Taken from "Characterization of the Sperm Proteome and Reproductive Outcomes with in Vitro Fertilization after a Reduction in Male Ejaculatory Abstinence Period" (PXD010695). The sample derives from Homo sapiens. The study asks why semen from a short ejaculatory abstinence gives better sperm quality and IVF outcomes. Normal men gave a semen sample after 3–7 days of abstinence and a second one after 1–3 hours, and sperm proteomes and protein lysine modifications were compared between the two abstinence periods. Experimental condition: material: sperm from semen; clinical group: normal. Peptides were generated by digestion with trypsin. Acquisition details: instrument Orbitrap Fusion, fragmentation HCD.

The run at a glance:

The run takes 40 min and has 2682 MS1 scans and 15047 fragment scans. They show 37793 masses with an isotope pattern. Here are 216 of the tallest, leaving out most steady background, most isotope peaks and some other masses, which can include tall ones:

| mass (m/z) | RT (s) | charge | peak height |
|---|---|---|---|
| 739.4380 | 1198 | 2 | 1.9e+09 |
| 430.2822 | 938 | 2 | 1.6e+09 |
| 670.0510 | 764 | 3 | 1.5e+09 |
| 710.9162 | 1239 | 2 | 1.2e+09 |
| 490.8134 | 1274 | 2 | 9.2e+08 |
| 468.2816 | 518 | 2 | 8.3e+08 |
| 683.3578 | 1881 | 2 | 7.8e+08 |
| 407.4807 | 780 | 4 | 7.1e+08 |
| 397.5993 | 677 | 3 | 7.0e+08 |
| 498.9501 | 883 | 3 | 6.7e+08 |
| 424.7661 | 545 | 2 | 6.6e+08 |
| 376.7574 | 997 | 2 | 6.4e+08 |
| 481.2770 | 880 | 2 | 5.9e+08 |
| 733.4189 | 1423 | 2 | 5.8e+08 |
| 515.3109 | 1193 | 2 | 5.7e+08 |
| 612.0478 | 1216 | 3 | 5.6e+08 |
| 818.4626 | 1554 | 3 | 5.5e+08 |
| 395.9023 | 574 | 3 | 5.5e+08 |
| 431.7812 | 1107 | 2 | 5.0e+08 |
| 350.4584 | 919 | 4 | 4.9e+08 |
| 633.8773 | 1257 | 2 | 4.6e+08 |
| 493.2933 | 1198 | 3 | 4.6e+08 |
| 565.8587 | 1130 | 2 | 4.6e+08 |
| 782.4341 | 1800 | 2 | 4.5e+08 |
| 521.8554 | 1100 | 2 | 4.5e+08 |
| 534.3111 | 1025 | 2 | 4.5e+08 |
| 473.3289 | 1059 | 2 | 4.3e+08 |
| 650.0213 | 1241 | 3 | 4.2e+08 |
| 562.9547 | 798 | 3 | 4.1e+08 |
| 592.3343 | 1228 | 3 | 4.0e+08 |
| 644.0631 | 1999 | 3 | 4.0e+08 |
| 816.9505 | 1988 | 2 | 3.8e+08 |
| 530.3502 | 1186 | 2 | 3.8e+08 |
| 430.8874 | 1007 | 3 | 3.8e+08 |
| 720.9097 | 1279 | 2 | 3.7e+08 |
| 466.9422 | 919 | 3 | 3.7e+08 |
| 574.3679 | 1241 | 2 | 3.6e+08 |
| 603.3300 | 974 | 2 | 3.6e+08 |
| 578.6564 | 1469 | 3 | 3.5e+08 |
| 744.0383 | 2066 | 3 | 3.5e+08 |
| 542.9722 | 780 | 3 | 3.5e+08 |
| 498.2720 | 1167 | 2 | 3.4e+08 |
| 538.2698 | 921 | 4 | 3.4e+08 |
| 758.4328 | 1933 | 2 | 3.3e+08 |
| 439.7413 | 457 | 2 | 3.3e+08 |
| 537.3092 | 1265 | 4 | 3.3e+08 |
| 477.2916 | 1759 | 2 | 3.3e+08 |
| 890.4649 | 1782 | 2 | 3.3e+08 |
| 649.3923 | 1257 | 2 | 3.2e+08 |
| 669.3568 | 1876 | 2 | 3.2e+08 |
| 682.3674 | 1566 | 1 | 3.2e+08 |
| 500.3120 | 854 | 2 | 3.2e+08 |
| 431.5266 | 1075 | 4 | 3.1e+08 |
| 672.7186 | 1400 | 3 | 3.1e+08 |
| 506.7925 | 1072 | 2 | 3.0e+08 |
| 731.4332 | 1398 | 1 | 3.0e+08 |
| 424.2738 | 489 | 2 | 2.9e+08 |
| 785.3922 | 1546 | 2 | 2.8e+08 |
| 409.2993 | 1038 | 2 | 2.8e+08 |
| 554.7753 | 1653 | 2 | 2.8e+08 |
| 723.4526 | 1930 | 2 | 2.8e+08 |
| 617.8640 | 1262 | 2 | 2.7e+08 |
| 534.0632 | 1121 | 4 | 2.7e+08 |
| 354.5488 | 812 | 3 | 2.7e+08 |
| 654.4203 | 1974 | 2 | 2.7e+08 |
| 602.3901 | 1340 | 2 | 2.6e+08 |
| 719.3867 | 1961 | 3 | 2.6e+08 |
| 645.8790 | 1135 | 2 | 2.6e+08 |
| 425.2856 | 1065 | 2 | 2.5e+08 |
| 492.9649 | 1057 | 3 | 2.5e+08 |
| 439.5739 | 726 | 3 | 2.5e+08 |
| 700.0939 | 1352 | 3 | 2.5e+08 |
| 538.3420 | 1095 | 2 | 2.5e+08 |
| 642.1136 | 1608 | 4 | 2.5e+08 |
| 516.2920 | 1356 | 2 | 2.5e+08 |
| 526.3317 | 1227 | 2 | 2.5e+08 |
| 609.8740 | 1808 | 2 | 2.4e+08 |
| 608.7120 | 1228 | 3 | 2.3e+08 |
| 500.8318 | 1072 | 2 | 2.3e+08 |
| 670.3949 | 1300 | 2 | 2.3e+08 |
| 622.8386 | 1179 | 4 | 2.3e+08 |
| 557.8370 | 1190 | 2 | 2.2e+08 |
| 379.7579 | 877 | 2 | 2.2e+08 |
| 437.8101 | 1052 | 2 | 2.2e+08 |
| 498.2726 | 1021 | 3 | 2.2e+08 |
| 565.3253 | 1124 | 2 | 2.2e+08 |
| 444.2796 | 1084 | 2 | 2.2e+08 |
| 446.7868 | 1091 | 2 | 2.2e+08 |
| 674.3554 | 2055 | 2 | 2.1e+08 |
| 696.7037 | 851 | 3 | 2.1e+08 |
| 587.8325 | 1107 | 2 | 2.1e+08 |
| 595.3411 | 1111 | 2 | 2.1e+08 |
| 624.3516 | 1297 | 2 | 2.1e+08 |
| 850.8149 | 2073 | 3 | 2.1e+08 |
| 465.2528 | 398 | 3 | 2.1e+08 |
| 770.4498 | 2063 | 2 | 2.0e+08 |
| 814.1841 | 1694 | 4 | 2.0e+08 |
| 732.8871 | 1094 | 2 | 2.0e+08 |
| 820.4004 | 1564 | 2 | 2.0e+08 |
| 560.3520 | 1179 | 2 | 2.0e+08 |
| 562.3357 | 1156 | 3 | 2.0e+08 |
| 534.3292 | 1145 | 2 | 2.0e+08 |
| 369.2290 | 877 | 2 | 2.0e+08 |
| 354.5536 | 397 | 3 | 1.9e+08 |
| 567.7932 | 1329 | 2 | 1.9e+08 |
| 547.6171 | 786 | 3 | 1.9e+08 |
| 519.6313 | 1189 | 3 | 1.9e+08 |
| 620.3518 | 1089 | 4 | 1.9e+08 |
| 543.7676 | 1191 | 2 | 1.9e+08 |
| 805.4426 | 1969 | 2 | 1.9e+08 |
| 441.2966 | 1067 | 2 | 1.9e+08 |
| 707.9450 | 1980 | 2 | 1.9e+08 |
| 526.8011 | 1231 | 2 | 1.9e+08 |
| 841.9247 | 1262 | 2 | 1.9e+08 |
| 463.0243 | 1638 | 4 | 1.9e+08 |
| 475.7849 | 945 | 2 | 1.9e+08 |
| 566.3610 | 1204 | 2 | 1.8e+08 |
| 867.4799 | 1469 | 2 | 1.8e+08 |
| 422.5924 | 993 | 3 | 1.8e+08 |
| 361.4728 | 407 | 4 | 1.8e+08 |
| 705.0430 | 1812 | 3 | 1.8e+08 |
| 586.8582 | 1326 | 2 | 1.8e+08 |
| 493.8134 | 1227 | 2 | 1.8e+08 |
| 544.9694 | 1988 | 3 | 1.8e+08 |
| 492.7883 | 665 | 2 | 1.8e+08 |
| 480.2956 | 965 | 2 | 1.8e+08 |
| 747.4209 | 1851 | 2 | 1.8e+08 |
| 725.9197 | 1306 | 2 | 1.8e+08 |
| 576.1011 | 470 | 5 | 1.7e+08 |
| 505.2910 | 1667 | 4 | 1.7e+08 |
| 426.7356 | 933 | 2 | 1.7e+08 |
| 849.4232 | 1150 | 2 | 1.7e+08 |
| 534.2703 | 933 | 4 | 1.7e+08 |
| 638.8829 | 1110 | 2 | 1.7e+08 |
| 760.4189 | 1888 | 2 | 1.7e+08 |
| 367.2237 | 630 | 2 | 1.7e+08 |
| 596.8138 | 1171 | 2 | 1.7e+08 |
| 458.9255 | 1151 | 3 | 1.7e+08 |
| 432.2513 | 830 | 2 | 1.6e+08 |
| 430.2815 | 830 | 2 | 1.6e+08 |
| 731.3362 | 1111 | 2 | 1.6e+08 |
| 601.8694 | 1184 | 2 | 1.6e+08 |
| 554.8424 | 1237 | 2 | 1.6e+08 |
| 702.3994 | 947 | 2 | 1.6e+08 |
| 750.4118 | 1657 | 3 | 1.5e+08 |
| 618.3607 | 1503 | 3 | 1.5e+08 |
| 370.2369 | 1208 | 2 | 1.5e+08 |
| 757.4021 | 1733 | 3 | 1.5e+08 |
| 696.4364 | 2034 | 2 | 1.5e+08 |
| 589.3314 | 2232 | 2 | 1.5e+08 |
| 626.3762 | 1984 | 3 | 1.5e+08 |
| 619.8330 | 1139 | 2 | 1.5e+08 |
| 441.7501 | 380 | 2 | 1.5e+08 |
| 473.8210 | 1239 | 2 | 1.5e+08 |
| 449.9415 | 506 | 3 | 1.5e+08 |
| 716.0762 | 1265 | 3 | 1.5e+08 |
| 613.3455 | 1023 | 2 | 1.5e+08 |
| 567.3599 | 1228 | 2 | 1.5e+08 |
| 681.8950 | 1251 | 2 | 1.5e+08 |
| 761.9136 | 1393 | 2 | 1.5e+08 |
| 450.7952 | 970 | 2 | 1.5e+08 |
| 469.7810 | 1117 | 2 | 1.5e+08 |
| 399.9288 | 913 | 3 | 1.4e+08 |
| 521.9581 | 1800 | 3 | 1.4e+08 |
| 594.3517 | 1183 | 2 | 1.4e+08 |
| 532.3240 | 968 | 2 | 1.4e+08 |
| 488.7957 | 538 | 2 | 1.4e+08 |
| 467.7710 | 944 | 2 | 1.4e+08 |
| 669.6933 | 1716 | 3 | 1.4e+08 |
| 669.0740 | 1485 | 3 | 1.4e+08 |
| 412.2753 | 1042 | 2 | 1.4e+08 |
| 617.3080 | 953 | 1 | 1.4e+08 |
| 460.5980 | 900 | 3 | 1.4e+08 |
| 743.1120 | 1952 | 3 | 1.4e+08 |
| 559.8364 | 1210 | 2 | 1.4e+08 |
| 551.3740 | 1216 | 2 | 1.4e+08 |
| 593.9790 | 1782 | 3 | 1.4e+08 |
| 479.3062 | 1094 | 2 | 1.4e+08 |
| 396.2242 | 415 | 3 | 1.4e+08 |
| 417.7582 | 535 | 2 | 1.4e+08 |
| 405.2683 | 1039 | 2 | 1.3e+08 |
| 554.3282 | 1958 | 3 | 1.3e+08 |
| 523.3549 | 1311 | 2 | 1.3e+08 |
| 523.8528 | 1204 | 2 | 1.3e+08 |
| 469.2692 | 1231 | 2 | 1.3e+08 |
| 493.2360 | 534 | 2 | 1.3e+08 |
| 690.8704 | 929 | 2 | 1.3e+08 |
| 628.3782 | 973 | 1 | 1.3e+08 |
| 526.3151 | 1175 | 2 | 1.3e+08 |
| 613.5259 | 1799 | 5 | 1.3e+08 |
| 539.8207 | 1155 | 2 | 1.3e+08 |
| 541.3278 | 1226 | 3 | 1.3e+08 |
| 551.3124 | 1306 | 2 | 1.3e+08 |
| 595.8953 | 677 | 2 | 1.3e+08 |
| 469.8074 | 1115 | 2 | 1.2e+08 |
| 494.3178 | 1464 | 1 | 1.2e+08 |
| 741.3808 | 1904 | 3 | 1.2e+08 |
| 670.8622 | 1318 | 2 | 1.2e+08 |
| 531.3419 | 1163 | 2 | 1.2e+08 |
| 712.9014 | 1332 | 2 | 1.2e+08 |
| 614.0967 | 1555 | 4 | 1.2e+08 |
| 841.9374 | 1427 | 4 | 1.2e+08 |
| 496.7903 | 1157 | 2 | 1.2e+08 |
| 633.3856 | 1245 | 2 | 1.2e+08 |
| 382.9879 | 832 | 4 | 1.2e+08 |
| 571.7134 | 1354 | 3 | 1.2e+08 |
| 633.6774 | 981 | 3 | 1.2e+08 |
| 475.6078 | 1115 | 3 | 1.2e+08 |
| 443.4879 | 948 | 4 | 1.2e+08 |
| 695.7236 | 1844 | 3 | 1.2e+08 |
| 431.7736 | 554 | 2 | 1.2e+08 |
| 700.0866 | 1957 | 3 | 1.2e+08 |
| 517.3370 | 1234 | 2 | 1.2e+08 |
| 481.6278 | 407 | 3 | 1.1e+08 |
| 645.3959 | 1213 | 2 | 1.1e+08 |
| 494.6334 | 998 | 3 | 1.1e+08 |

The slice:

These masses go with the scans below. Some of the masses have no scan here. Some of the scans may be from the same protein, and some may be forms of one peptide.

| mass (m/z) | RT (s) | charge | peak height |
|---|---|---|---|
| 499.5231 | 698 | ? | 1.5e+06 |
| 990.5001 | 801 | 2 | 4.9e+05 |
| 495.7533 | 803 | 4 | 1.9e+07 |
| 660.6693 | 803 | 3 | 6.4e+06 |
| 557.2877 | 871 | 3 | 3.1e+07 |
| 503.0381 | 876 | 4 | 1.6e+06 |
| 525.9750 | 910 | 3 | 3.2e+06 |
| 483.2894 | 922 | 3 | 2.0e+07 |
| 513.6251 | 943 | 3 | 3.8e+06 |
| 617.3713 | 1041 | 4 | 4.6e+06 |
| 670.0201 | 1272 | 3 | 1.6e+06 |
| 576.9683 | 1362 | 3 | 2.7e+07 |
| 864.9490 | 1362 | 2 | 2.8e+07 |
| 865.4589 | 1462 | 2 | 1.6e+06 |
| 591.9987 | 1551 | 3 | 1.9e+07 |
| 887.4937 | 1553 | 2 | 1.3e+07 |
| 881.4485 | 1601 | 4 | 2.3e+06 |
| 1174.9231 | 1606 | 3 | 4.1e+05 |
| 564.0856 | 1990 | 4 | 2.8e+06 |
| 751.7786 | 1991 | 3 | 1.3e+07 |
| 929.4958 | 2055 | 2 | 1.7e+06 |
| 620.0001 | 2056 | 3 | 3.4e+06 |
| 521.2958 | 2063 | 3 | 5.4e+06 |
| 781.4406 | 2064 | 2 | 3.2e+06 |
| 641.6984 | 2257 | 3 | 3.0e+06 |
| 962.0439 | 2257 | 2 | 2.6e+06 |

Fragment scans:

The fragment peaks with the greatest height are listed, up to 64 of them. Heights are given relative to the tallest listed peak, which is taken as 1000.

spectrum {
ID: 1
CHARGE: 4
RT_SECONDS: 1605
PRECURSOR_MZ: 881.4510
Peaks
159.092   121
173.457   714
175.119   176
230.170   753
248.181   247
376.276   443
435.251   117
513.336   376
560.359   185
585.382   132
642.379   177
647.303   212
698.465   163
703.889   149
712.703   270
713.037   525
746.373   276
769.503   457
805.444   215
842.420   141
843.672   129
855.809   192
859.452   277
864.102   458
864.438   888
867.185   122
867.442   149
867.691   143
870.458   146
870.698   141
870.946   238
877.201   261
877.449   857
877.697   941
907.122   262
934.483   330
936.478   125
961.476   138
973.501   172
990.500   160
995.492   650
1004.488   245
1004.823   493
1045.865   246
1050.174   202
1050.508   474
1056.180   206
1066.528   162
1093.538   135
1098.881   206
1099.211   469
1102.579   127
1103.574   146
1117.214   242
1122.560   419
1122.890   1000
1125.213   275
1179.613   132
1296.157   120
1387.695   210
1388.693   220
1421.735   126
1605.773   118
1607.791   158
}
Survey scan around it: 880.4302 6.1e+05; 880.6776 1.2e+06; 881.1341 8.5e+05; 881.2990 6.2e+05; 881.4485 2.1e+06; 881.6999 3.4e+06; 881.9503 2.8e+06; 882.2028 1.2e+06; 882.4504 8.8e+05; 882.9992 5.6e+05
Leading candidate: [+229.1629]-C[+57.0215]QEVINWLDRNQMAEK[+229.1629]DEYEHK[+229.1629]
Conf.: secure
From: Heat shock-related 70 kDa protein 2 (HSPA2, P54652)
Fragment assignments: 159.09 [imm. W] | 230.17 [whole tag] | 376.28 [y1] | 513.34 [y2] | 642.38 [y3] | 647.30 [b3] | 703.89 [y7^2] | 712.70 [y13^3] | 713.04 [y13^3 13C] | 746.37 [b4] | 805.44 [y4] | 859.45 [b5] | 877.20 [p-NH3^4] | 877.45 [p-NH3^4 13C] | 877.70 [p-NH3^4 13C2] | 934.48 [y5] | 973.50 [b6] | 990.50 [y12^2] | 1050.51 [b15-NH3^2] | 1387.70 [b9] | 1388.69 [b9 13C]

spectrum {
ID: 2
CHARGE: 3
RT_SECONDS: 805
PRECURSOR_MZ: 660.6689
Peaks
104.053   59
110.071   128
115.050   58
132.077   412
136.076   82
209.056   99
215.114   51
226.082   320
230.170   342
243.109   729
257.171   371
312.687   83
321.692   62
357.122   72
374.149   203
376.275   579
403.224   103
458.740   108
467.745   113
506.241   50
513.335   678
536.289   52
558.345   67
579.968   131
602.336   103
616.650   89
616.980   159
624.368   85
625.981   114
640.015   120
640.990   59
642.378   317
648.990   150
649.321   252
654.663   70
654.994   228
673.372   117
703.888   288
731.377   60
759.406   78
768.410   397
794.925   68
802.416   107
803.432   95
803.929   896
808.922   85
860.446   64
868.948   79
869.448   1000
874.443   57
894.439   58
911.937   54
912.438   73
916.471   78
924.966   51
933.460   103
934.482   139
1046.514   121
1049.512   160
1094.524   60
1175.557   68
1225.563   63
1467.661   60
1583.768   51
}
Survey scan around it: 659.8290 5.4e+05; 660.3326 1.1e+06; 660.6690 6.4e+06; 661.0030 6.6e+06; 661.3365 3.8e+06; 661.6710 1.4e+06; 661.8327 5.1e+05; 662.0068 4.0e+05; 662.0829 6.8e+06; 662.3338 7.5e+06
Compared with scan 1, the neutral mass is about 1542.79 Da lighter. Shared peaks include that scan's y1, y2, y3, y5 and y7^2.
Leading candidate: NQMAEK[+229.1629]DEYEHK[+229.1629]
Conf.: secure
From: Heat shock-related 70 kDa protein 2 (HSPA2, P54652)
Fragment assignments: 104.05 [imm. M] | 110.07 [imm. H] | 136.08 [imm. Y] | 215.11 [a2] | 226.08 [b2-NH3] | 230.17 [whole tag] | 243.11 [b2] | 257.17 [y2^2] | 312.69 [y3-H2O^2] | 321.69 [y3^2] | 357.12 [b3-NH3] | 374.15 [b3] | 376.28 [y1] | 403.22 [y4^2] | 458.74 [y5-H2O^2] | 467.75 [y5^2] | 513.34 [y2] | 536.29 [y9^3] | 558.35 [internal-AEK[+229.1629]] | 579.97 [y10^3] | 602.34 [internal-EK[+229.1629]D] | 624.37 [y3-H2O] | 642.38 [y3] | 654.66 [p-H2O^3] | 654.99 [p-NH3^3] | 673.37 [internal-AEK[+229.1629]D] | 703.89 [y7^2] | 731.38 [internal-EK[+229.1629]DE] | 759.41 [y8-H2O^2] | 768.41 [y8^2] | 794.93 [y9-H2O^2] | 803.93 [y9^2] | 860.45 [y10-H2O^2] | 869.45 [y10^2] | 916.47 [y5-H2O] | 924.97 [y11-NH3^2] | 934.48 [y5] | 1046.51 [b7] | 1049.51 [y6] | 1175.56 [b8] | 1467.66 [b10]

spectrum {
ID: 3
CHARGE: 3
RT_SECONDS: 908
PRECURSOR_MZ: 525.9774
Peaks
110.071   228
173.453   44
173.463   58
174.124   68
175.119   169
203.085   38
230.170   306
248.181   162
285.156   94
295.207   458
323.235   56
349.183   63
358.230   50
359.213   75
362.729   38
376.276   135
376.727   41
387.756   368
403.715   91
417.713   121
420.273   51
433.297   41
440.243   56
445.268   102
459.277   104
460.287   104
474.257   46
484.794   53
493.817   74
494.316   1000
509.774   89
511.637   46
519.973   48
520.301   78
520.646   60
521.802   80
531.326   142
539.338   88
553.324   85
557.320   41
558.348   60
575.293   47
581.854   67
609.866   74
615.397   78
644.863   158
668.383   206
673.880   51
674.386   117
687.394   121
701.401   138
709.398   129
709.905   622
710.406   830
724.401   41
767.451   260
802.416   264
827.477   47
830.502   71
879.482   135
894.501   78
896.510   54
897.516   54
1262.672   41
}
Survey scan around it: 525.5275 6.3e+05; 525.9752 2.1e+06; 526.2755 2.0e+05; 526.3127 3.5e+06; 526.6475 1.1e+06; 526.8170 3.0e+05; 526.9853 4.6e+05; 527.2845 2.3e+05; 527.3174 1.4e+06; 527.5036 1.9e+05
Leading candidate: [+229.1629]-QTVEDEK[+229.1629]LR
Conf.: secure
From: Heat shock-related 70 kDa protein 2 (HSPA2, P54652)
Fragment assignments: 175.12 [y1] | 230.17 [whole tag] | 323.24 [y3^2] | 358.23 [b1] | 387.76 [y4^2] | 445.27 [y5^2] | 459.28 [b2] | 519.97 [p-H2O^3] | 520.30 [p-NH3^3] | 558.35 [b3] | 644.86 [b7^2] | 687.39 [b4] | 701.40 [b8^2] | 802.42 [b5]

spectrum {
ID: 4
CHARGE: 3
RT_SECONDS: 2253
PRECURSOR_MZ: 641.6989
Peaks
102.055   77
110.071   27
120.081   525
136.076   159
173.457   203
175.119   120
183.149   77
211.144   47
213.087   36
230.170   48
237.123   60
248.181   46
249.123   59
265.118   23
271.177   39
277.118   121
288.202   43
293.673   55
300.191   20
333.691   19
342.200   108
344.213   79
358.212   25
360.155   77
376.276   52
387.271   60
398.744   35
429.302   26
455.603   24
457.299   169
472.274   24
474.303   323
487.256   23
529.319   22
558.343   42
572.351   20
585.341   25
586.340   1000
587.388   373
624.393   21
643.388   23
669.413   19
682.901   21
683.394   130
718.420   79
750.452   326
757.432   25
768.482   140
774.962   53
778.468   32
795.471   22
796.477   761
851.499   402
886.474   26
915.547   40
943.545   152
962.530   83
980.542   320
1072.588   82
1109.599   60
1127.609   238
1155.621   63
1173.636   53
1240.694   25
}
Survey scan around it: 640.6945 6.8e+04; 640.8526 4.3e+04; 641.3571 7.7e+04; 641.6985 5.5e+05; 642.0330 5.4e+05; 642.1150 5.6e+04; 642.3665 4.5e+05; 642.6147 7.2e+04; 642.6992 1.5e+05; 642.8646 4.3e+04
Leading candidate: [+229.1629]-NLEPLFETYLSVLR
Conf.: secure
From: Keratin, type II cytoskeletal 4 (KRT4, P19013) (or a close relative), a common contaminant
Fragment assignments: 102.06 [imm. E] | 120.08 [imm. F] | 136.08 [imm. Y] | 175.12 [y1] | 183.15 [internal-PL-CO] | 211.14 [internal-PL] | 230.17 [whole tag] | 237.12 [internal-TY-CO] | 249.12 [internal-FE-CO] | 265.12 [internal-TY] | 271.18 [y2-NH3] | 277.12 [internal-FE] | 288.20 [y2] | 300.19 [internal-LSV] | 344.21 [b1] | 358.21 [internal-PLF] | 387.27 [y3] | 429.30 [a2] | 457.30 [b2] | 474.30 [y4] | 487.26 [internal-EPLF] | 558.34 [a3] | 586.34 [b3] | 587.39 [y5] | 683.39 [b4] | 750.45 [y6] | 768.48 [a5] | 778.47 [b5-H2O] | 796.48 [b5] | 851.50 [y7] | 915.55 [a6] | 943.55 [b6] | 962.53 [y8-H2O] | 980.54 [y8] | 1072.59 [b7] | 1109.60 [y9-H2O] | 1127.61 [y9] | 1155.62 [b8-H2O] | 1173.64 [b8] | 1240.69 [y10]

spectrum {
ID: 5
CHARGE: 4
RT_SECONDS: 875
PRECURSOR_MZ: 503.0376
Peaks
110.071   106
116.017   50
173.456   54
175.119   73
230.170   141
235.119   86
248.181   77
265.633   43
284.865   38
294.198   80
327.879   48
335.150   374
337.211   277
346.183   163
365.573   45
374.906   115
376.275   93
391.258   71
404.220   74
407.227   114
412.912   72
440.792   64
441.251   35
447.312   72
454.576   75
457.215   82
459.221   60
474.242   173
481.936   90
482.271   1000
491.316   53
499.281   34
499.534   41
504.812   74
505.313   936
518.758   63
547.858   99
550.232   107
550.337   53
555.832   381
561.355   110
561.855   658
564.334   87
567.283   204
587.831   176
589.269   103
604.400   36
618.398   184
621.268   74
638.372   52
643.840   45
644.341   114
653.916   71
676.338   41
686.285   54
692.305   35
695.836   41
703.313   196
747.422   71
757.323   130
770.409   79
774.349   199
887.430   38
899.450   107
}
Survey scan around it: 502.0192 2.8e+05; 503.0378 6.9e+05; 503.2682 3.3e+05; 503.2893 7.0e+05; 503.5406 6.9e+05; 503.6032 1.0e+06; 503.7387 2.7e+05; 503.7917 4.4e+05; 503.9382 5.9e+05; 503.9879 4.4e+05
Leading candidate: [+229.1629]-HGK[+229.1629]VEIIANDQGNR
Conf.: secure
From: Heat shock-related 70 kDa protein 2 (HSPA2, P54652) (or a close relative)
Fragment assignments: 110.07 [imm. H] | 175.12 [y1] | 230.17 [whole tag] | 294.20 [b4^3] | 337.21 [b5^3] | 346.18 [y3] | 374.91 [b6^3] | 391.26 [b3^2] | 440.79 [b4^2] | 457.22 [y4-NH3] | 474.24 [y4] | 505.31 [b5^2] | 561.86 [b6^2] | 589.27 [y5] | 618.40 [b7^2] | 653.92 [b8^2] | 686.29 [y6-NH3] | 703.31 [y6] | 757.32 [y7-NH3] | 774.35 [y7] | 887.43 [y8]

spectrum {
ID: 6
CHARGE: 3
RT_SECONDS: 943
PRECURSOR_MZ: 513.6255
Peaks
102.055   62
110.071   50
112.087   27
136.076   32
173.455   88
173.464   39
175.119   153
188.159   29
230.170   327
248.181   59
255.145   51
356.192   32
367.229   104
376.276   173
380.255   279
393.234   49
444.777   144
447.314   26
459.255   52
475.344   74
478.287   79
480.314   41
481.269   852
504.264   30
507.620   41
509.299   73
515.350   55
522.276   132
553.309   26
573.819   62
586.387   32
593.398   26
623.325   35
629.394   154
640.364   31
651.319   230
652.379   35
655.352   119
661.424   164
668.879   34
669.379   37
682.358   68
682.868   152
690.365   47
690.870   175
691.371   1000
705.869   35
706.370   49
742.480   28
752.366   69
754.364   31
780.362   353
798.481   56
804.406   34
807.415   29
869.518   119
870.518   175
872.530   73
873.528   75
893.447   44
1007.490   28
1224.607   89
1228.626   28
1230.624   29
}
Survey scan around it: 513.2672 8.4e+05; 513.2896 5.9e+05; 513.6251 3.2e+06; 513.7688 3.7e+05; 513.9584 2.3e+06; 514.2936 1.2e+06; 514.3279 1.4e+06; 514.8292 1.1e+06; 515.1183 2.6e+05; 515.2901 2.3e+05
Leading candidate: [+229.1629]-YEEEINK[+229.1629]R
Conf.: secure
From: Keratin, type II cytoskeletal 4 (KRT4, P19013) (or a close relative), a common contaminant
Fragment assignments: 102.06 [imm. E] | 112.09 [imm. R-NH3] | 136.08 [imm. Y] | 175.12 [y1] | 230.17 [whole tag] | 380.26 [y4^2] | 393.23 [b1] | 444.78 [y5^2] | 504.26 [b2-H2O] | 507.62 [p-H2O^3] | 509.30 [y6^2] | 515.35 [y2-NH3] | 522.28 [b2] | 573.82 [y7^2] | 623.33 [a3] | 629.39 [y3-NH3] | 651.32 [b3] | 742.48 [y4-NH3] | 752.37 [a4] | 780.36 [b4] | 893.45 [b5] | 1007.49 [b6]

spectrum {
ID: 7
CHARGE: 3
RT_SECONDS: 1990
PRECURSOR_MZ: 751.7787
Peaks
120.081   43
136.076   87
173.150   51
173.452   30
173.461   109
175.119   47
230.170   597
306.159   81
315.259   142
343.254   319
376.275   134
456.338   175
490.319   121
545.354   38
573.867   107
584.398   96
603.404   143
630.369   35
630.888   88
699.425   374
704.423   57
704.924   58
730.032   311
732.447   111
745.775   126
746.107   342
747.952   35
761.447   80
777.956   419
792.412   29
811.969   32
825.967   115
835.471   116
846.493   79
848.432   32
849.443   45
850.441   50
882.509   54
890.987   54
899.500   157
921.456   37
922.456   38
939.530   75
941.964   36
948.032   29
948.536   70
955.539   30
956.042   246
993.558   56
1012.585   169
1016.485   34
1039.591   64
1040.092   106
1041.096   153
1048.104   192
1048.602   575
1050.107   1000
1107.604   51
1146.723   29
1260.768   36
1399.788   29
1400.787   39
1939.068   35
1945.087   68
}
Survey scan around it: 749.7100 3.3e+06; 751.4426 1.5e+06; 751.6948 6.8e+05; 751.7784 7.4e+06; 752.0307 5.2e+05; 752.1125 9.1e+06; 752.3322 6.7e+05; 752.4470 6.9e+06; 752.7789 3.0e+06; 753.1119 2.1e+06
Leading candidate: [+229.1629]-LLQDFFNGK[+229.1629]ELNK[+229.1629]
Conf.: secure
From: Heat shock-related 70 kDa protein 2 (HSPA2, P54652) (or a close relative)
Fragment assignments: 120.08 [imm. F] | 230.17 [whole tag] | 315.26 [a1] | 343.25 [b1] | 376.28 [y1] | 456.34 [b2] | 490.32 [y2] | 545.35 [y5^2] | 573.87 [y6^2] | 584.40 [b3] | 603.40 [y3] | 630.89 [y7^2] | 699.43 [b4] | 704.42 [y8^2] | 704.92 [y8^2 13C] | 732.45 [y4] | 745.78 [p-H2O^3] | 746.11 [p-NH3^3] | 761.45 [b9^2] | 777.96 [y9^2] | 825.97 [b10^2] | 835.47 [y10^2] | 846.49 [b5] | 882.51 [b11^2] | 890.99 [y11-NH3^2] | 899.50 [y11^2] | 939.53 [b12^2] | 956.04 [y12^2] | 993.56 [b6] | 1107.60 [b7] | 1146.72 [y6] | 1260.77 [y7]

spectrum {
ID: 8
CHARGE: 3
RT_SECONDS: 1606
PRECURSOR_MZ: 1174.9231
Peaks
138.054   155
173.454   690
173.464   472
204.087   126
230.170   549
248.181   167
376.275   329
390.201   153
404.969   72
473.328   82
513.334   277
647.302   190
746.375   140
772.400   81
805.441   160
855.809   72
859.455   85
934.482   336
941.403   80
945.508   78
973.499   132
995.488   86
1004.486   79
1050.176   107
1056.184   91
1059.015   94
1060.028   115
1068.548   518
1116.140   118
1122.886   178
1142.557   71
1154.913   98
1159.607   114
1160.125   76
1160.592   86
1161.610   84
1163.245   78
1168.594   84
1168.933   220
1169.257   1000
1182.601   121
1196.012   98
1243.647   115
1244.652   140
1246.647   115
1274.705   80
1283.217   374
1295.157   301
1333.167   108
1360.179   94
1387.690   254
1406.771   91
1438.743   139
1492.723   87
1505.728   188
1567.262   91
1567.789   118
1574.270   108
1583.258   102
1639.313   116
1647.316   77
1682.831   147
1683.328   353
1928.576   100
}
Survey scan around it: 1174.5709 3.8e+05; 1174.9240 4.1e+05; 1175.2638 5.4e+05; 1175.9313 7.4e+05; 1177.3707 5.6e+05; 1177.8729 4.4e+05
The same neutral mass as scan 1, at another charge and at about the same time. The peaks in common include scan 1's b4, b5, b6, b9, y1, y2, y4 and y5.
Leading candidate: [+229.1629]-C[+57.0215]QEVINWLDRNQMAEK[+229.1629]DEYEHK[+229.1629]
Conf.: probable
From: Heat shock-related 70 kDa protein 2 (HSPA2, P54652)
Fragment assignments: 230.17 [whole tag] | 376.28 [y1] | 390.20 [b1] | 513.33 [y2] | 647.30 [b3] | 746.38 [b4] | 772.40 [b10^2] | 805.44 [y4] | 859.46 [b5] | 934.48 [y5] | 945.51 [a6] | 973.50 [b6] | 1059.02 [b15^2] | 1060.03 [y13-NH3^2] | 1068.55 [y13^2] | 1142.56 [b7-NH3] | 1168.93 [p-H2O^3] | 1169.26 [p-NH3^3] | 1182.60 [y15^2] | 1295.16 [b17^2] | 1387.69 [b9] | 1406.77 [y7] | 1438.74 [y19^2] | 1505.73 [b20^2] | 1574.27 [b21^2]

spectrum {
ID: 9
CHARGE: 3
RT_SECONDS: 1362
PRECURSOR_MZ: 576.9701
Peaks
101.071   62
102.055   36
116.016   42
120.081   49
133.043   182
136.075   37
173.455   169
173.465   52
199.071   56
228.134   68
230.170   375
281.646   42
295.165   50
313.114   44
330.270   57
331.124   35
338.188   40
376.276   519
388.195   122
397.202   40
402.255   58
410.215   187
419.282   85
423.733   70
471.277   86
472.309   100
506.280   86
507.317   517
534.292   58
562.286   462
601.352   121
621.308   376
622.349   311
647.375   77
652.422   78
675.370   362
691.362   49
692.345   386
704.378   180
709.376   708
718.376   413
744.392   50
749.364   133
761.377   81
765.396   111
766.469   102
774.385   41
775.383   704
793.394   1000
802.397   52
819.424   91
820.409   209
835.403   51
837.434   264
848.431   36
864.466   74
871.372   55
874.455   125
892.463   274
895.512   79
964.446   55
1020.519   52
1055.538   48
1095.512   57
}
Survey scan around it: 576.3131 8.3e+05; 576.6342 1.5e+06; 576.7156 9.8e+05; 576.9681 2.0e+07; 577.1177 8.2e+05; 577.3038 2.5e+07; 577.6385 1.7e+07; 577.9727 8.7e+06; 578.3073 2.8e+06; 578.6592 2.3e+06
Leading candidate: [+229.1629]-FEDATVQSDMK[+229.1629]
Conf.: secure
From: Heat shock-related 70 kDa protein 2 (HSPA2, P54652)
Fragment assignments: 101.07 [imm. Q] | 102.06 [imm. E] | 120.08 [imm. F] | 228.13 [internal-VQ] | 230.17 [whole tag] | 313.11 [internal-QSD-H2O] | 331.12 [internal-QSD] | 376.28 [y1] | 410.22 [y5-H2O^2] | 506.28 [b2] | 507.32 [y2] | 621.31 [b3] | 622.35 [y3] | 691.36 [y4-H2O] | 692.35 [b4] | 709.38 [y4] | 765.40 [a5] | 775.38 [b5-H2O] | 793.39 [b5] | 819.42 [y5-H2O] | 820.41 [y5-NH3] | 837.43 [y5] | 864.47 [a6] | 874.46 [b6-H2O] | 892.46 [b6] | 1020.52 [b7]

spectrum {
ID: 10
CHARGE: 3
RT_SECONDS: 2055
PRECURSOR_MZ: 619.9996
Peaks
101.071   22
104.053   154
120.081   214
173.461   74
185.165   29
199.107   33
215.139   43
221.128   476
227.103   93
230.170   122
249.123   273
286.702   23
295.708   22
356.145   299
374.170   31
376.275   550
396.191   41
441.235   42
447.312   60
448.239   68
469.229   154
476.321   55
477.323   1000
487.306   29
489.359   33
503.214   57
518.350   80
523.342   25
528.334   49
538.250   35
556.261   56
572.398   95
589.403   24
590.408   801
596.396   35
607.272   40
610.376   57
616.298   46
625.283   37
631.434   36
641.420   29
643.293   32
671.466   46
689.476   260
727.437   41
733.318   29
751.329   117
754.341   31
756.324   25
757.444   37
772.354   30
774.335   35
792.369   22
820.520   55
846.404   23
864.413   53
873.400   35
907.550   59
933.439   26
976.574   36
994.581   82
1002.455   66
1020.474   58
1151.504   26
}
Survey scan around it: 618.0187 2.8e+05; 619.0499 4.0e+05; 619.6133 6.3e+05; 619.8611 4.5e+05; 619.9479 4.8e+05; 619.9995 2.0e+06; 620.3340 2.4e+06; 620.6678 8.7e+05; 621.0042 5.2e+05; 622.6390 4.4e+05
Leading candidate: TFFPEEISSMVLTK[+229.1629]
Conf.: secure
From: Heat shock-related 70 kDa protein 2 (HSPA2, P54652)
Fragment assignments: 104.05 [imm. M] | 120.08 [imm. F] | 199.11 [internal-PE-CO] | 215.14 [internal-LT] | 221.13 [a2] | 227.10 [internal-PE] | 230.17 [whole tag] | 249.12 [b2] | 286.70 [y3-H2O^2] | 295.71 [y3^2] | 356.15 [internal-PEE] | 374.17 [internal-FPE] | 376.28 [y1] | 396.19 [b3] | 469.23 [internal-PEEI] | 477.32 [y2] | 503.21 [internal-FPEE] | 556.26 [internal-PEEIS] | 572.40 [y3-H2O] | 590.41 [y3] | 643.29 [internal-PEEISS] | 671.47 [y4-H2O] | 689.48 [y4] | 733.32 [b6-H2O] | 751.33 [b6] | 820.52 [y5] | 846.40 [b7-H2O] | 864.41 [b7] | 907.55 [y6] | 933.44 [b8-H2O] | 976.57 [y7-H2O] | 994.58 [y7] | 1020.47 [b9-H2O] | 1151.50 [b10-H2O]

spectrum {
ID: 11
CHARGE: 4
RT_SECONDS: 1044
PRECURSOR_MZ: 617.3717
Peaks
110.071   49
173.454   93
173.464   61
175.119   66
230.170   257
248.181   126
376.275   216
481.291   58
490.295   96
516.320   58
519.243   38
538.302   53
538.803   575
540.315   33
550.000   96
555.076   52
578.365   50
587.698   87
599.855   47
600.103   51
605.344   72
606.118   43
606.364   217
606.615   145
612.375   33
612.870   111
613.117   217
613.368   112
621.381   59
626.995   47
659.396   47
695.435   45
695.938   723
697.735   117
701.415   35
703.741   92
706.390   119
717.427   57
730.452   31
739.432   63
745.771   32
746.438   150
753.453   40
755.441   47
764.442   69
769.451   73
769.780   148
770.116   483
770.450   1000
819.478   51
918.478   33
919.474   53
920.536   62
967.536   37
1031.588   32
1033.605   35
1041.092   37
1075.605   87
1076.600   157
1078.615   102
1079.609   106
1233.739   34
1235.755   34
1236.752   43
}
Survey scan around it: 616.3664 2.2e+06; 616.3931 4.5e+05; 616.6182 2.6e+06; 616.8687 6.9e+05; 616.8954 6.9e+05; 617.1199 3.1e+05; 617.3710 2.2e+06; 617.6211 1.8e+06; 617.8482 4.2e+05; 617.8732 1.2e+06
Leading candidate: [+229.1629]-STGK[+229.1629]EN[+0.9840]K[+229.1629]ITITNDK[+229.1629]
Conf.: secure
From: Heat shock-related 70 kDa protein 2 (HSPA2, P54652) (or a close relative)
Fragment assignments: 230.17 [whole tag] | 376.28 [y1] | 481.29 [b5^2] | 516.32 [b8^3] | 538.80 [b6^2] | 550.00 [b9^3] | 587.70 [b10^3] | 605.34 [y3] | 612.87 [p-H2O^4] | 613.12 [p-NH3^4] | 613.37 [p-NH3^4 13C] | 621.38 [b11^3] | 659.40 [b12^3] | 695.94 [y8^2] | 697.74 [b13^3] | 706.39 [y4] | 717.43 [b7^2] | 753.45 [y9^2] | 819.48 [y5] | 920.54 [y6] | 1033.61 [y7] | 1076.60 [b6] | 1233.74 [p^2]

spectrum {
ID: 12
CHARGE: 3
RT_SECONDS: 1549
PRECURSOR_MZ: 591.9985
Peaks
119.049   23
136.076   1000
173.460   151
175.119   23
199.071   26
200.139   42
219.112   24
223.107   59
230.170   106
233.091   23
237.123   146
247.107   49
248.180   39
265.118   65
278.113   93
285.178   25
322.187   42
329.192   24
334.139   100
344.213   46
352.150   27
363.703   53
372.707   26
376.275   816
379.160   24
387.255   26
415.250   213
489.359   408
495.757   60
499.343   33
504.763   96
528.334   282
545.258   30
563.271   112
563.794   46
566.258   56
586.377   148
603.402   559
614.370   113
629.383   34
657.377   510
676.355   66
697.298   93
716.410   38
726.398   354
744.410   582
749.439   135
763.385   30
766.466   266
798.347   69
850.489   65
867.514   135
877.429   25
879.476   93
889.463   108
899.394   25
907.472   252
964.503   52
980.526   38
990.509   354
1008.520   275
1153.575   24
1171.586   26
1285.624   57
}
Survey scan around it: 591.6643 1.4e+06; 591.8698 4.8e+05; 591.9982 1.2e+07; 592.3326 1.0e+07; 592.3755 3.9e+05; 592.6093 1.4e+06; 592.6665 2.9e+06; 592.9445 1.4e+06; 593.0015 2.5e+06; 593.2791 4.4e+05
Leading candidate: [+229.1629]-NALESYTYNIK[+229.1629]
Conf.: secure
From: Heat shock-related 70 kDa protein 2 (HSPA2, P54652)
Fragment assignments: 136.08 [imm. Y] | 230.17 [whole tag] | 237.12 [internal-YT-CO] | 247.11 [internal-YT-H2O] | 265.12 [internal-YT] | 278.11 [internal-YN] | 334.14 [internal-SYT-H2O] | 344.21 [b1] | 352.15 [internal-SYT] | 376.28 [y1] | 379.16 [internal-TYN] | 387.26 [a2] | 415.25 [b2] | 489.36 [y2] | 528.33 [b3] | 586.38 [y3-NH3] | 603.40 [y3] | 629.38 [a4] | 657.38 [b4] | 716.41 [a5] | 726.40 [b5-H2O] | 744.41 [b5] | 749.44 [y4-NH3] | 766.47 [y4] | 850.49 [y5-NH3] | 867.51 [y5] | 879.48 [a6] | 889.46 [b6-H2O] | 907.47 [b6] | 980.53 [a7] | 990.51 [b7-H2O] | 1008.52 [b7] | 1153.58 [b8-H2O] | 1171.59 [b8] | 1285.62 [b9]
Probable co-eluting peptide: [+229.1629]-DMSISNTTMDEFR [z=3] - 175.12 [y1] | 322.19 [y2] | 563.27 [b3] | 566.26 [y4] | 676.36 [b4] | 697.30 [y5] | 763.39 [b5] | 798.35 [y6] | 877.43 [b6] | 899.39 [y7]

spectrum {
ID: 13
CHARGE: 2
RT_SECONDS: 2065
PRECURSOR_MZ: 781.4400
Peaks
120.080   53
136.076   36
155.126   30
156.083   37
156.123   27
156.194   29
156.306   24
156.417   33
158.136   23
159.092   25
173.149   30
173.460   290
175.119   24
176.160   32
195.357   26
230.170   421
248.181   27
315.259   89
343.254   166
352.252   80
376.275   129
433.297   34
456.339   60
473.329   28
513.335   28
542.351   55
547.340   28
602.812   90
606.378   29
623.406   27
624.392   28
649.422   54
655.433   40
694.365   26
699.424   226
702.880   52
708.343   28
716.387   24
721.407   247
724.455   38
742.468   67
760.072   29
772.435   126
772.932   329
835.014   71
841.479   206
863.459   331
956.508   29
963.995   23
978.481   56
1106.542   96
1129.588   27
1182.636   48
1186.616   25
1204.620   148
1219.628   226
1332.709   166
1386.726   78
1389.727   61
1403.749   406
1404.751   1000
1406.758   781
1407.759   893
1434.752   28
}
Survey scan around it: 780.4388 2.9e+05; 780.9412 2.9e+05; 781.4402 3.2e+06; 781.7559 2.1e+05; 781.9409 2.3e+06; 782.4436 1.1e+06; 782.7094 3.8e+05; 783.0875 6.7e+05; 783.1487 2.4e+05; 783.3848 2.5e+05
Against scan 7, the neutral mass is about 691.45 Da lighter. Recurring here: that scan's b1, b2 and y1.
Leading candidate: [+229.1629]-LLQDFFNGK[+229.1629] with a sodium ion in place of a proton (+21.982 Da); the site is not settled
Conf.: probable
From: Heat shock-related 70 kDa protein 2 (HSPA2, P54652) (or a close relative)
Fragment assignments: 120.08 [imm. F] | 230.17 [whole tag] | 315.26 [a1] | 343.25 [b1] | 376.28 [y1] | 433.30 [y2] | 456.34 [b2] | 547.34 [y3] | 721.41 [b4] | 772.44 [p-H2O^2] | 772.93 [p-NH3^2] | 841.48 [y5] | 978.48 [y6] | 1106.54 [y7] | 1129.59 [b7] | 1186.62 [b8] | 1219.63 [y8]

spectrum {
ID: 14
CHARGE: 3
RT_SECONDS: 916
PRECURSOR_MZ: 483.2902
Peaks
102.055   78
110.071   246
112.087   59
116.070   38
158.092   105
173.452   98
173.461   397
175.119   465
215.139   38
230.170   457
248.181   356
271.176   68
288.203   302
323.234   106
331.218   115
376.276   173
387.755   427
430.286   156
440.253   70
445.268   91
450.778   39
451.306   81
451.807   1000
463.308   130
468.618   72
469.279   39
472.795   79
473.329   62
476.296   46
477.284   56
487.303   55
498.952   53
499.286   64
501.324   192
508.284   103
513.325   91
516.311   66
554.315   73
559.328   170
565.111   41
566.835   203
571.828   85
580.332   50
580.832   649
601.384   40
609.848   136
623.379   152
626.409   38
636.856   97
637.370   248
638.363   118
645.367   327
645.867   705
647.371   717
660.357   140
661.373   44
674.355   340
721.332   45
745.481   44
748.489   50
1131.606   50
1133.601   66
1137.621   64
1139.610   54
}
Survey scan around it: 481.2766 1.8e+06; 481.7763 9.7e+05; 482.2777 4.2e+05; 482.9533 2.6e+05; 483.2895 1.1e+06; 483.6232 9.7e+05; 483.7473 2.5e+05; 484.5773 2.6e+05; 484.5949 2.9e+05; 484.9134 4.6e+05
Against scan 3, the neutral mass is about 128.06 Da lighter. Recurring here: scan 3's y1, y3^2, y4^2 and y5^2. Shifted by that mass, divided by the ion's charge: scan 3's b2 to 331.22 (b1 here), b3 to 430.29 (b2 here), b4 to 559.33 (b3 here), b5 to 674.36 (b4 here), b7^2 to 580.83 (b6^2 here).
Leading candidate: [+229.1629]-TVEDEK[+229.1629]LR
Conf.: secure
From: Heat shock-related 70 kDa protein 2 (HSPA2, P54652)
Fragment assignments: 102.06 [imm. E] | 112.09 [imm. R-NH3] | 158.09 [y1-NH3] | 175.12 [y1] | 230.17 [whole tag] | 271.18 [y2-NH3] | 288.20 [y2] | 323.23 [y3^2] | 331.22 [b1] | 387.76 [y4^2] | 430.29 [b2] | 445.27 [y5^2] | 477.28 [p-H2O^3] | 559.33 [b3] | 571.83 [b6-H2O^2] | 580.83 [b6^2] | 637.37 [b7^2] | 674.36 [b4]

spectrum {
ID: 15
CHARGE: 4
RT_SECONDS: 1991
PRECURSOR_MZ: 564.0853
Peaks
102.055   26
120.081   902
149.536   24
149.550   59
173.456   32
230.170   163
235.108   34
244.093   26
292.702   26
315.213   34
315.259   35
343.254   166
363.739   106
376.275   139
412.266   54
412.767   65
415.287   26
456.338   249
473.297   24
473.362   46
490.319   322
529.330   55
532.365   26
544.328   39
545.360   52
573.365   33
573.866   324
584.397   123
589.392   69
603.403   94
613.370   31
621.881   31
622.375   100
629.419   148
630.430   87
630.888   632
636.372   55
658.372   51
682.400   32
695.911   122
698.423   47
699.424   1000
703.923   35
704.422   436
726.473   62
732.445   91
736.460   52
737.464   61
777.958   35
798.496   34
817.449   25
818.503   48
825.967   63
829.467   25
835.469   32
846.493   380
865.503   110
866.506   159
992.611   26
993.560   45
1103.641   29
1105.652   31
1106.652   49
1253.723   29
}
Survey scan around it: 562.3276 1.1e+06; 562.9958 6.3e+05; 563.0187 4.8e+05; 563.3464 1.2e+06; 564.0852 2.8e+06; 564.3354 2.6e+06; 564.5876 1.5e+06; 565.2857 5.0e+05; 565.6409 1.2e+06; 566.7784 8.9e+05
The same neutral mass as scan 7, at another charge and at about the same time. Shared peaks include scan 7's y3, y4, y5^2, y6^2, y7^2, y8^2, y9^2 and y10^2.
Leading candidate: [+229.1629]-LLQDFFNGK[+229.1629]ELNK[+229.1629]
Conf.: secure
From: Heat shock-related 70 kDa protein 2 (HSPA2, P54652) (or a close relative)
Fragment assignments: 102.06 [imm. E] | 120.08 [imm. F] | 230.17 [whole tag] | 244.09 [internal-QD] | 315.26 [a1] | 343.25 [b1] | 376.28 [y1] | 415.29 [internal-GK[+229.1629]] | 456.34 [b2] | 473.30 [y2-NH3] | 490.32 [y2] | 529.33 [internal-NGK[+229.1629]] | 544.33 [internal-GK[+229.1629]E] | 545.36 [y5^2] | 573.87 [y6^2] | 584.40 [b3] | 603.40 [y3] | 621.88 [y7-H2O^2] | 622.38 [y7-NH3^2] | 630.89 [y7^2] | 658.37 [internal-NGK[+229.1629]E] | 682.40 [b4-NH3] | 695.91 [y8-NH3^2] | 699.42 [b4] | 704.42 [y8^2] | 732.45 [y4] | 777.96 [y9^2] | 817.45 [b10-NH3^2] | 818.50 [a5] | 825.97 [b10^2] | 829.47 [b5-NH3] | 835.47 [y10^2] | 846.49 [b5] | 993.56 [b6]
Probable co-eluting peptide: [+229.1629]-IFVFEPPPGVK[+229.1629] [z=3] - 532.37 [y3] | 589.39 [b3] | 629.42 [y4] | 726.47 [y5] | 736.46 [b4] | 865.50 [b5]

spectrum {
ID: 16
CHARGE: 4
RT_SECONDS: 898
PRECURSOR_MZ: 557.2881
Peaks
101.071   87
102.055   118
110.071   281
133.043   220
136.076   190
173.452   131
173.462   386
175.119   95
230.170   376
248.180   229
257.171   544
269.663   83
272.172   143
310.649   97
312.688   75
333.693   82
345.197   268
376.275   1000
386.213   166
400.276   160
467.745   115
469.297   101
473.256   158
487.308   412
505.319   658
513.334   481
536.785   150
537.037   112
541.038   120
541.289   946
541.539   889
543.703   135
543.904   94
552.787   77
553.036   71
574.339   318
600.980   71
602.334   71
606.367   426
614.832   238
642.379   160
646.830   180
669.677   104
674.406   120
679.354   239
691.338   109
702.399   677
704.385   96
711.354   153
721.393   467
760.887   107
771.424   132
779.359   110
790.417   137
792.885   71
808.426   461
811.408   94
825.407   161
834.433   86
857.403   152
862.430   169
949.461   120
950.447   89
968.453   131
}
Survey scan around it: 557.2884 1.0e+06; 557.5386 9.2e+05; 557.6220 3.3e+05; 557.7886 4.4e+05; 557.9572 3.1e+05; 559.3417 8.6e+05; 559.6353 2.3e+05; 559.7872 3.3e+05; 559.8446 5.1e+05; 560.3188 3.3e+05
Against scan 2, the neutral mass is about 246.14 Da heavier. The peaks in common include that scan's y1, y2, y2^2, y3 and y5^2.
Leading candidate: [+229.1629]-N[+0.9840]QM[+15.9949]AEK[+229.1629]DEYEHK[+229.1629]
Conf.: secure
From: Heat shock-related 70 kDa protein 2 (HSPA2, P54652)
Fragment assignments: 101.07 [imm. Q] | 102.06 [imm. E] | 110.07 [imm. H] | 136.08 [imm. Y] | 230.17 [whole tag] | 257.17 [y2^2] | 312.69 [y3-H2O^2] | 345.20 [b1] | 376.28 [y1] | 467.75 [y5^2] | 473.26 [b2] | 513.33 [y2] | 541.29 [p-CH4SO^4] | 541.54 [p-CH4SO^4 13C] | 552.79 [p-H2O^4] | 553.04 [p-NH3^4] | 602.33 [internal-EK[+229.1629]D] | 642.38 [y3] | 646.83 [b7^2] | 711.35 [b8^2] | 792.89 [b9^2] | 857.40 [b10^2]

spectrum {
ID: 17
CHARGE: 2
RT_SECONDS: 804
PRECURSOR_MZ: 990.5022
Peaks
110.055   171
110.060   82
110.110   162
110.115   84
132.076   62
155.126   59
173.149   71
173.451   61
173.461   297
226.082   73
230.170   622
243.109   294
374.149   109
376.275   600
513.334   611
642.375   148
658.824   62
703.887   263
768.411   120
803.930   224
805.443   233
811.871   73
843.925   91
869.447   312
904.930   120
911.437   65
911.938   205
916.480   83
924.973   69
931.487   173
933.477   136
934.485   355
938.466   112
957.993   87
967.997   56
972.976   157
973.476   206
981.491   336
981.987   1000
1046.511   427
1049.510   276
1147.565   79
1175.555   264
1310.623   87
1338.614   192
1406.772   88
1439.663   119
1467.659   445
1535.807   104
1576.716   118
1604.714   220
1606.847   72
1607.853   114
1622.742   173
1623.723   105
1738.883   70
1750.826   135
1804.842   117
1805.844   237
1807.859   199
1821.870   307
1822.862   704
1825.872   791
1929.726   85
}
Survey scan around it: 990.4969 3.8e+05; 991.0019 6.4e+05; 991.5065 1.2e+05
The same neutral mass as scan 2, in a different charge state and at about the same time. The peaks in common include scan 2's y2, y3, y5, y6, y7^2, y8^2, y9^2 and y10^2.
Leading candidate: NQMAEK[+229.1629]DEYEHK[+229.1629]
Conf.: secure
From: Heat shock-related 70 kDa protein 2 (HSPA2, P54652)
Fragment assignments: 226.08 [b2-NH3] | 230.17 [whole tag] | 243.11 [b2] | 374.15 [b3] | 376.28 [y1] | 513.33 [y2] | 642.38 [y3] | 703.89 [y7^2] | 768.41 [y8^2] | 803.93 [y9^2] | 805.44 [y4] | 869.45 [y10^2] | 916.48 [y5-H2O] | 931.49 [b6] | 933.48 [y11^2] | 934.49 [y5] | 981.49 [p-H2O^2] | 981.99 [p-NH3^2] | 1046.51 [b7] | 1049.51 [y6] | 1147.57 [a8] | 1175.56 [b8] | 1310.62 [a9] | 1338.61 [b9] | 1406.77 [y7] | 1439.66 [a10] | 1467.66 [b10] | 1535.81 [y8] | 1576.72 [a11] | 1604.71 [b11] | 1606.85 [y9] | 1607.85 [y9 13C]

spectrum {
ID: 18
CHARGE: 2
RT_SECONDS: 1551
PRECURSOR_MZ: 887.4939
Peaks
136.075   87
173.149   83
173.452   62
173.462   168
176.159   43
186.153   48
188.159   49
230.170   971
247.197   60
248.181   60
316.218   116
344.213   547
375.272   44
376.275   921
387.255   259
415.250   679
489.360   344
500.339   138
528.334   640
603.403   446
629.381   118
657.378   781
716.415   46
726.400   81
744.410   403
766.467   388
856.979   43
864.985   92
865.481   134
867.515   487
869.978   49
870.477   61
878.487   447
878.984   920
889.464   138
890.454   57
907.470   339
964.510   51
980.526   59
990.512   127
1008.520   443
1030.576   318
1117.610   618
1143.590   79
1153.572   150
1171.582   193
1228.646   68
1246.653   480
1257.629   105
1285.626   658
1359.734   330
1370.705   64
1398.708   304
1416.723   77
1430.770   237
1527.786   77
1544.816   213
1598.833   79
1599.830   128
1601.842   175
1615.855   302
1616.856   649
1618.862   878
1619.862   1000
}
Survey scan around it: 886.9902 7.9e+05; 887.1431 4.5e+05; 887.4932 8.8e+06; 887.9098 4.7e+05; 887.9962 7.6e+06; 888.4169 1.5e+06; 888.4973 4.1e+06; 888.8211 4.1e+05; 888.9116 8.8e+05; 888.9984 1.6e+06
Same neutral mass as scan 12, in a different charge state and at about the same time. Recurring here: that scan's b7, b8, b9, y1, y2, y3, y4 and y5.
Leading candidate: [+229.1629]-NALESYTYNIK[+229.1629]
Conf.: secure
From: Heat shock-related 70 kDa protein 2 (HSPA2, P54652)
Fragment assignments: 136.08 [imm. Y] | 230.17 [whole tag] | 316.22 [a1] | 344.21 [b1] | 376.28 [y1] | 387.26 [a2] | 415.25 [b2] | 489.36 [y2] | 500.34 [a3] | 528.33 [b3] | 603.40 [y3] | 629.38 [a4] | 657.38 [b4] | 716.42 [a5] | 726.40 [b5-H2O] | 744.41 [b5] | 766.47 [y4] | 867.52 [y5] | 878.49 [p-H2O^2] | 878.98 [p-NH3^2] | 889.46 [b6-H2O] | 890.45 [b6-NH3] | 907.47 [b6] | 980.53 [a7] | 990.51 [b7-H2O] | 1008.52 [b7] | 1030.58 [y6] | 1117.61 [y7] | 1143.59 [a8] | 1153.57 [b8-H2O] | 1171.58 [b8] | 1228.65 [y8-H2O] | 1246.65 [y8] | 1257.63 [a9] | 1285.63 [b9] | 1359.73 [y9] | 1398.71 [b10] | 1430.77 [y10]

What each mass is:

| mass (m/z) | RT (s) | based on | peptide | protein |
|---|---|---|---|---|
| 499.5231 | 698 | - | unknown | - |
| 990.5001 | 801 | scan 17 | NQMAEK[+229.1629]DEYEHK[+229.1629] | HSPA2 |
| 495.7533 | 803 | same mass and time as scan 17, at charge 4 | NQMAEK[+229.1629]DEYEHK[+229.1629] | HSPA2 |
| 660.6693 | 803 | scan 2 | NQMAEK[+229.1629]DEYEHK[+229.1629] | HSPA2 |
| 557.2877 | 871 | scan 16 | [+229.1629]-N[+0.9840]QM[+15.9949]AEK[+229.1629]DEYEHK[+229.1629] | HSPA2 |
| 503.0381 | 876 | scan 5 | [+229.1629]-HGK[+229.1629]VEIIANDQGNR | HSPA2 (or a close relative) |
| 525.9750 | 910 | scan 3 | [+229.1629]-QTVEDEK[+229.1629]LR | HSPA2 |
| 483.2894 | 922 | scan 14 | [+229.1629]-TVEDEK[+229.1629]LR | HSPA2 |
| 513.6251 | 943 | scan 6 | [+229.1629]-YEEEINK[+229.1629]R | KRT4 (or a close relative), a contaminant |
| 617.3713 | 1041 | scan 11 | [+229.1629]-STGK[+229.1629]EN[+0.9840]K[+229.1629]ITITNDK[+229.1629] | HSPA2 (or a close relative) |
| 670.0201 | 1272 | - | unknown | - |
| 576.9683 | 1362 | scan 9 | [+229.1629]-FEDATVQSDMK[+229.1629] | HSPA2 |
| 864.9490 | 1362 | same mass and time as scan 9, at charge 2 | [+229.1629]-FEDATVQSDMK[+229.1629] | HSPA2 |
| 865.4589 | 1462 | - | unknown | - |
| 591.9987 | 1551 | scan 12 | [+229.1629]-NALESYTYNIK[+229.1629] | HSPA2 |
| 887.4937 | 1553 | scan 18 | [+229.1629]-NALESYTYNIK[+229.1629] | HSPA2 |
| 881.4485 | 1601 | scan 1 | [+229.1629]-C[+57.0215]QEVINWLDRNQMAEK[+229.1629]DEYEHK[+229.1629] | HSPA2 |
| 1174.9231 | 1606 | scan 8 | [+229.1629]-C[+57.0215]QEVINWLDRNQMAEK[+229.1629]DEYEHK[+229.1629] | HSPA2 |
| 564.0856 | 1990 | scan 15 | [+229.1629]-LLQDFFNGK[+229.1629]ELNK[+229.1629] | HSPA2 (or a close relative) |
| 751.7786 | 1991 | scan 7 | [+229.1629]-LLQDFFNGK[+229.1629]ELNK[+229.1629] | HSPA2 (or a close relative) |
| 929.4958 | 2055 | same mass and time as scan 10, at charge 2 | TFFPEEISSMVLTK[+229.1629] | HSPA2 |
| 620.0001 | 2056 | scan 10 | TFFPEEISSMVLTK[+229.1629] | HSPA2 |
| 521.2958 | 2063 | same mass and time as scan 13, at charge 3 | [+229.1629]-LLQDFFNGK[+229.1629] + a sodium ion in place of a proton (+21.982 Da) (site open) | HSPA2 (or a close relative) |
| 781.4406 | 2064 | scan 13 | [+229.1629]-LLQDFFNGK[+229.1629] + a sodium ion in place of a proton (+21.982 Da) (site open) | HSPA2 (or a close relative) |
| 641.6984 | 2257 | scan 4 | [+229.1629]-NLEPLFETYLSVLR | KRT4 (or a close relative), a contaminant |
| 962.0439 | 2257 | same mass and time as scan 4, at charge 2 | [+229.1629]-NLEPLFETYLSVLR | KRT4 (or a close relative), a contaminant |

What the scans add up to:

- Scans 1, 2, 3, 5, 7, 8, 9, 10, 11, 12, 13, 14, 15, 16, 17 and 18: 11 peptides of Heat shock-related 70 kDa protein 2 (HSPA2, P54652). These scans cover residues 24-37, 79-89, 114-127, 352-364, 497-510, 543-562 and 577-598 of its 639 residues. 4 of the peptides could also come from a close relative.
- Scans 4 and 6: 2 peptides of Keratin, type II cytoskeletal 4 (KRT4, P19013), a common contaminant. These scans cover residues 183-196 and 227-234 of its 520 residues. 1 of the peptides could also come from a close relative.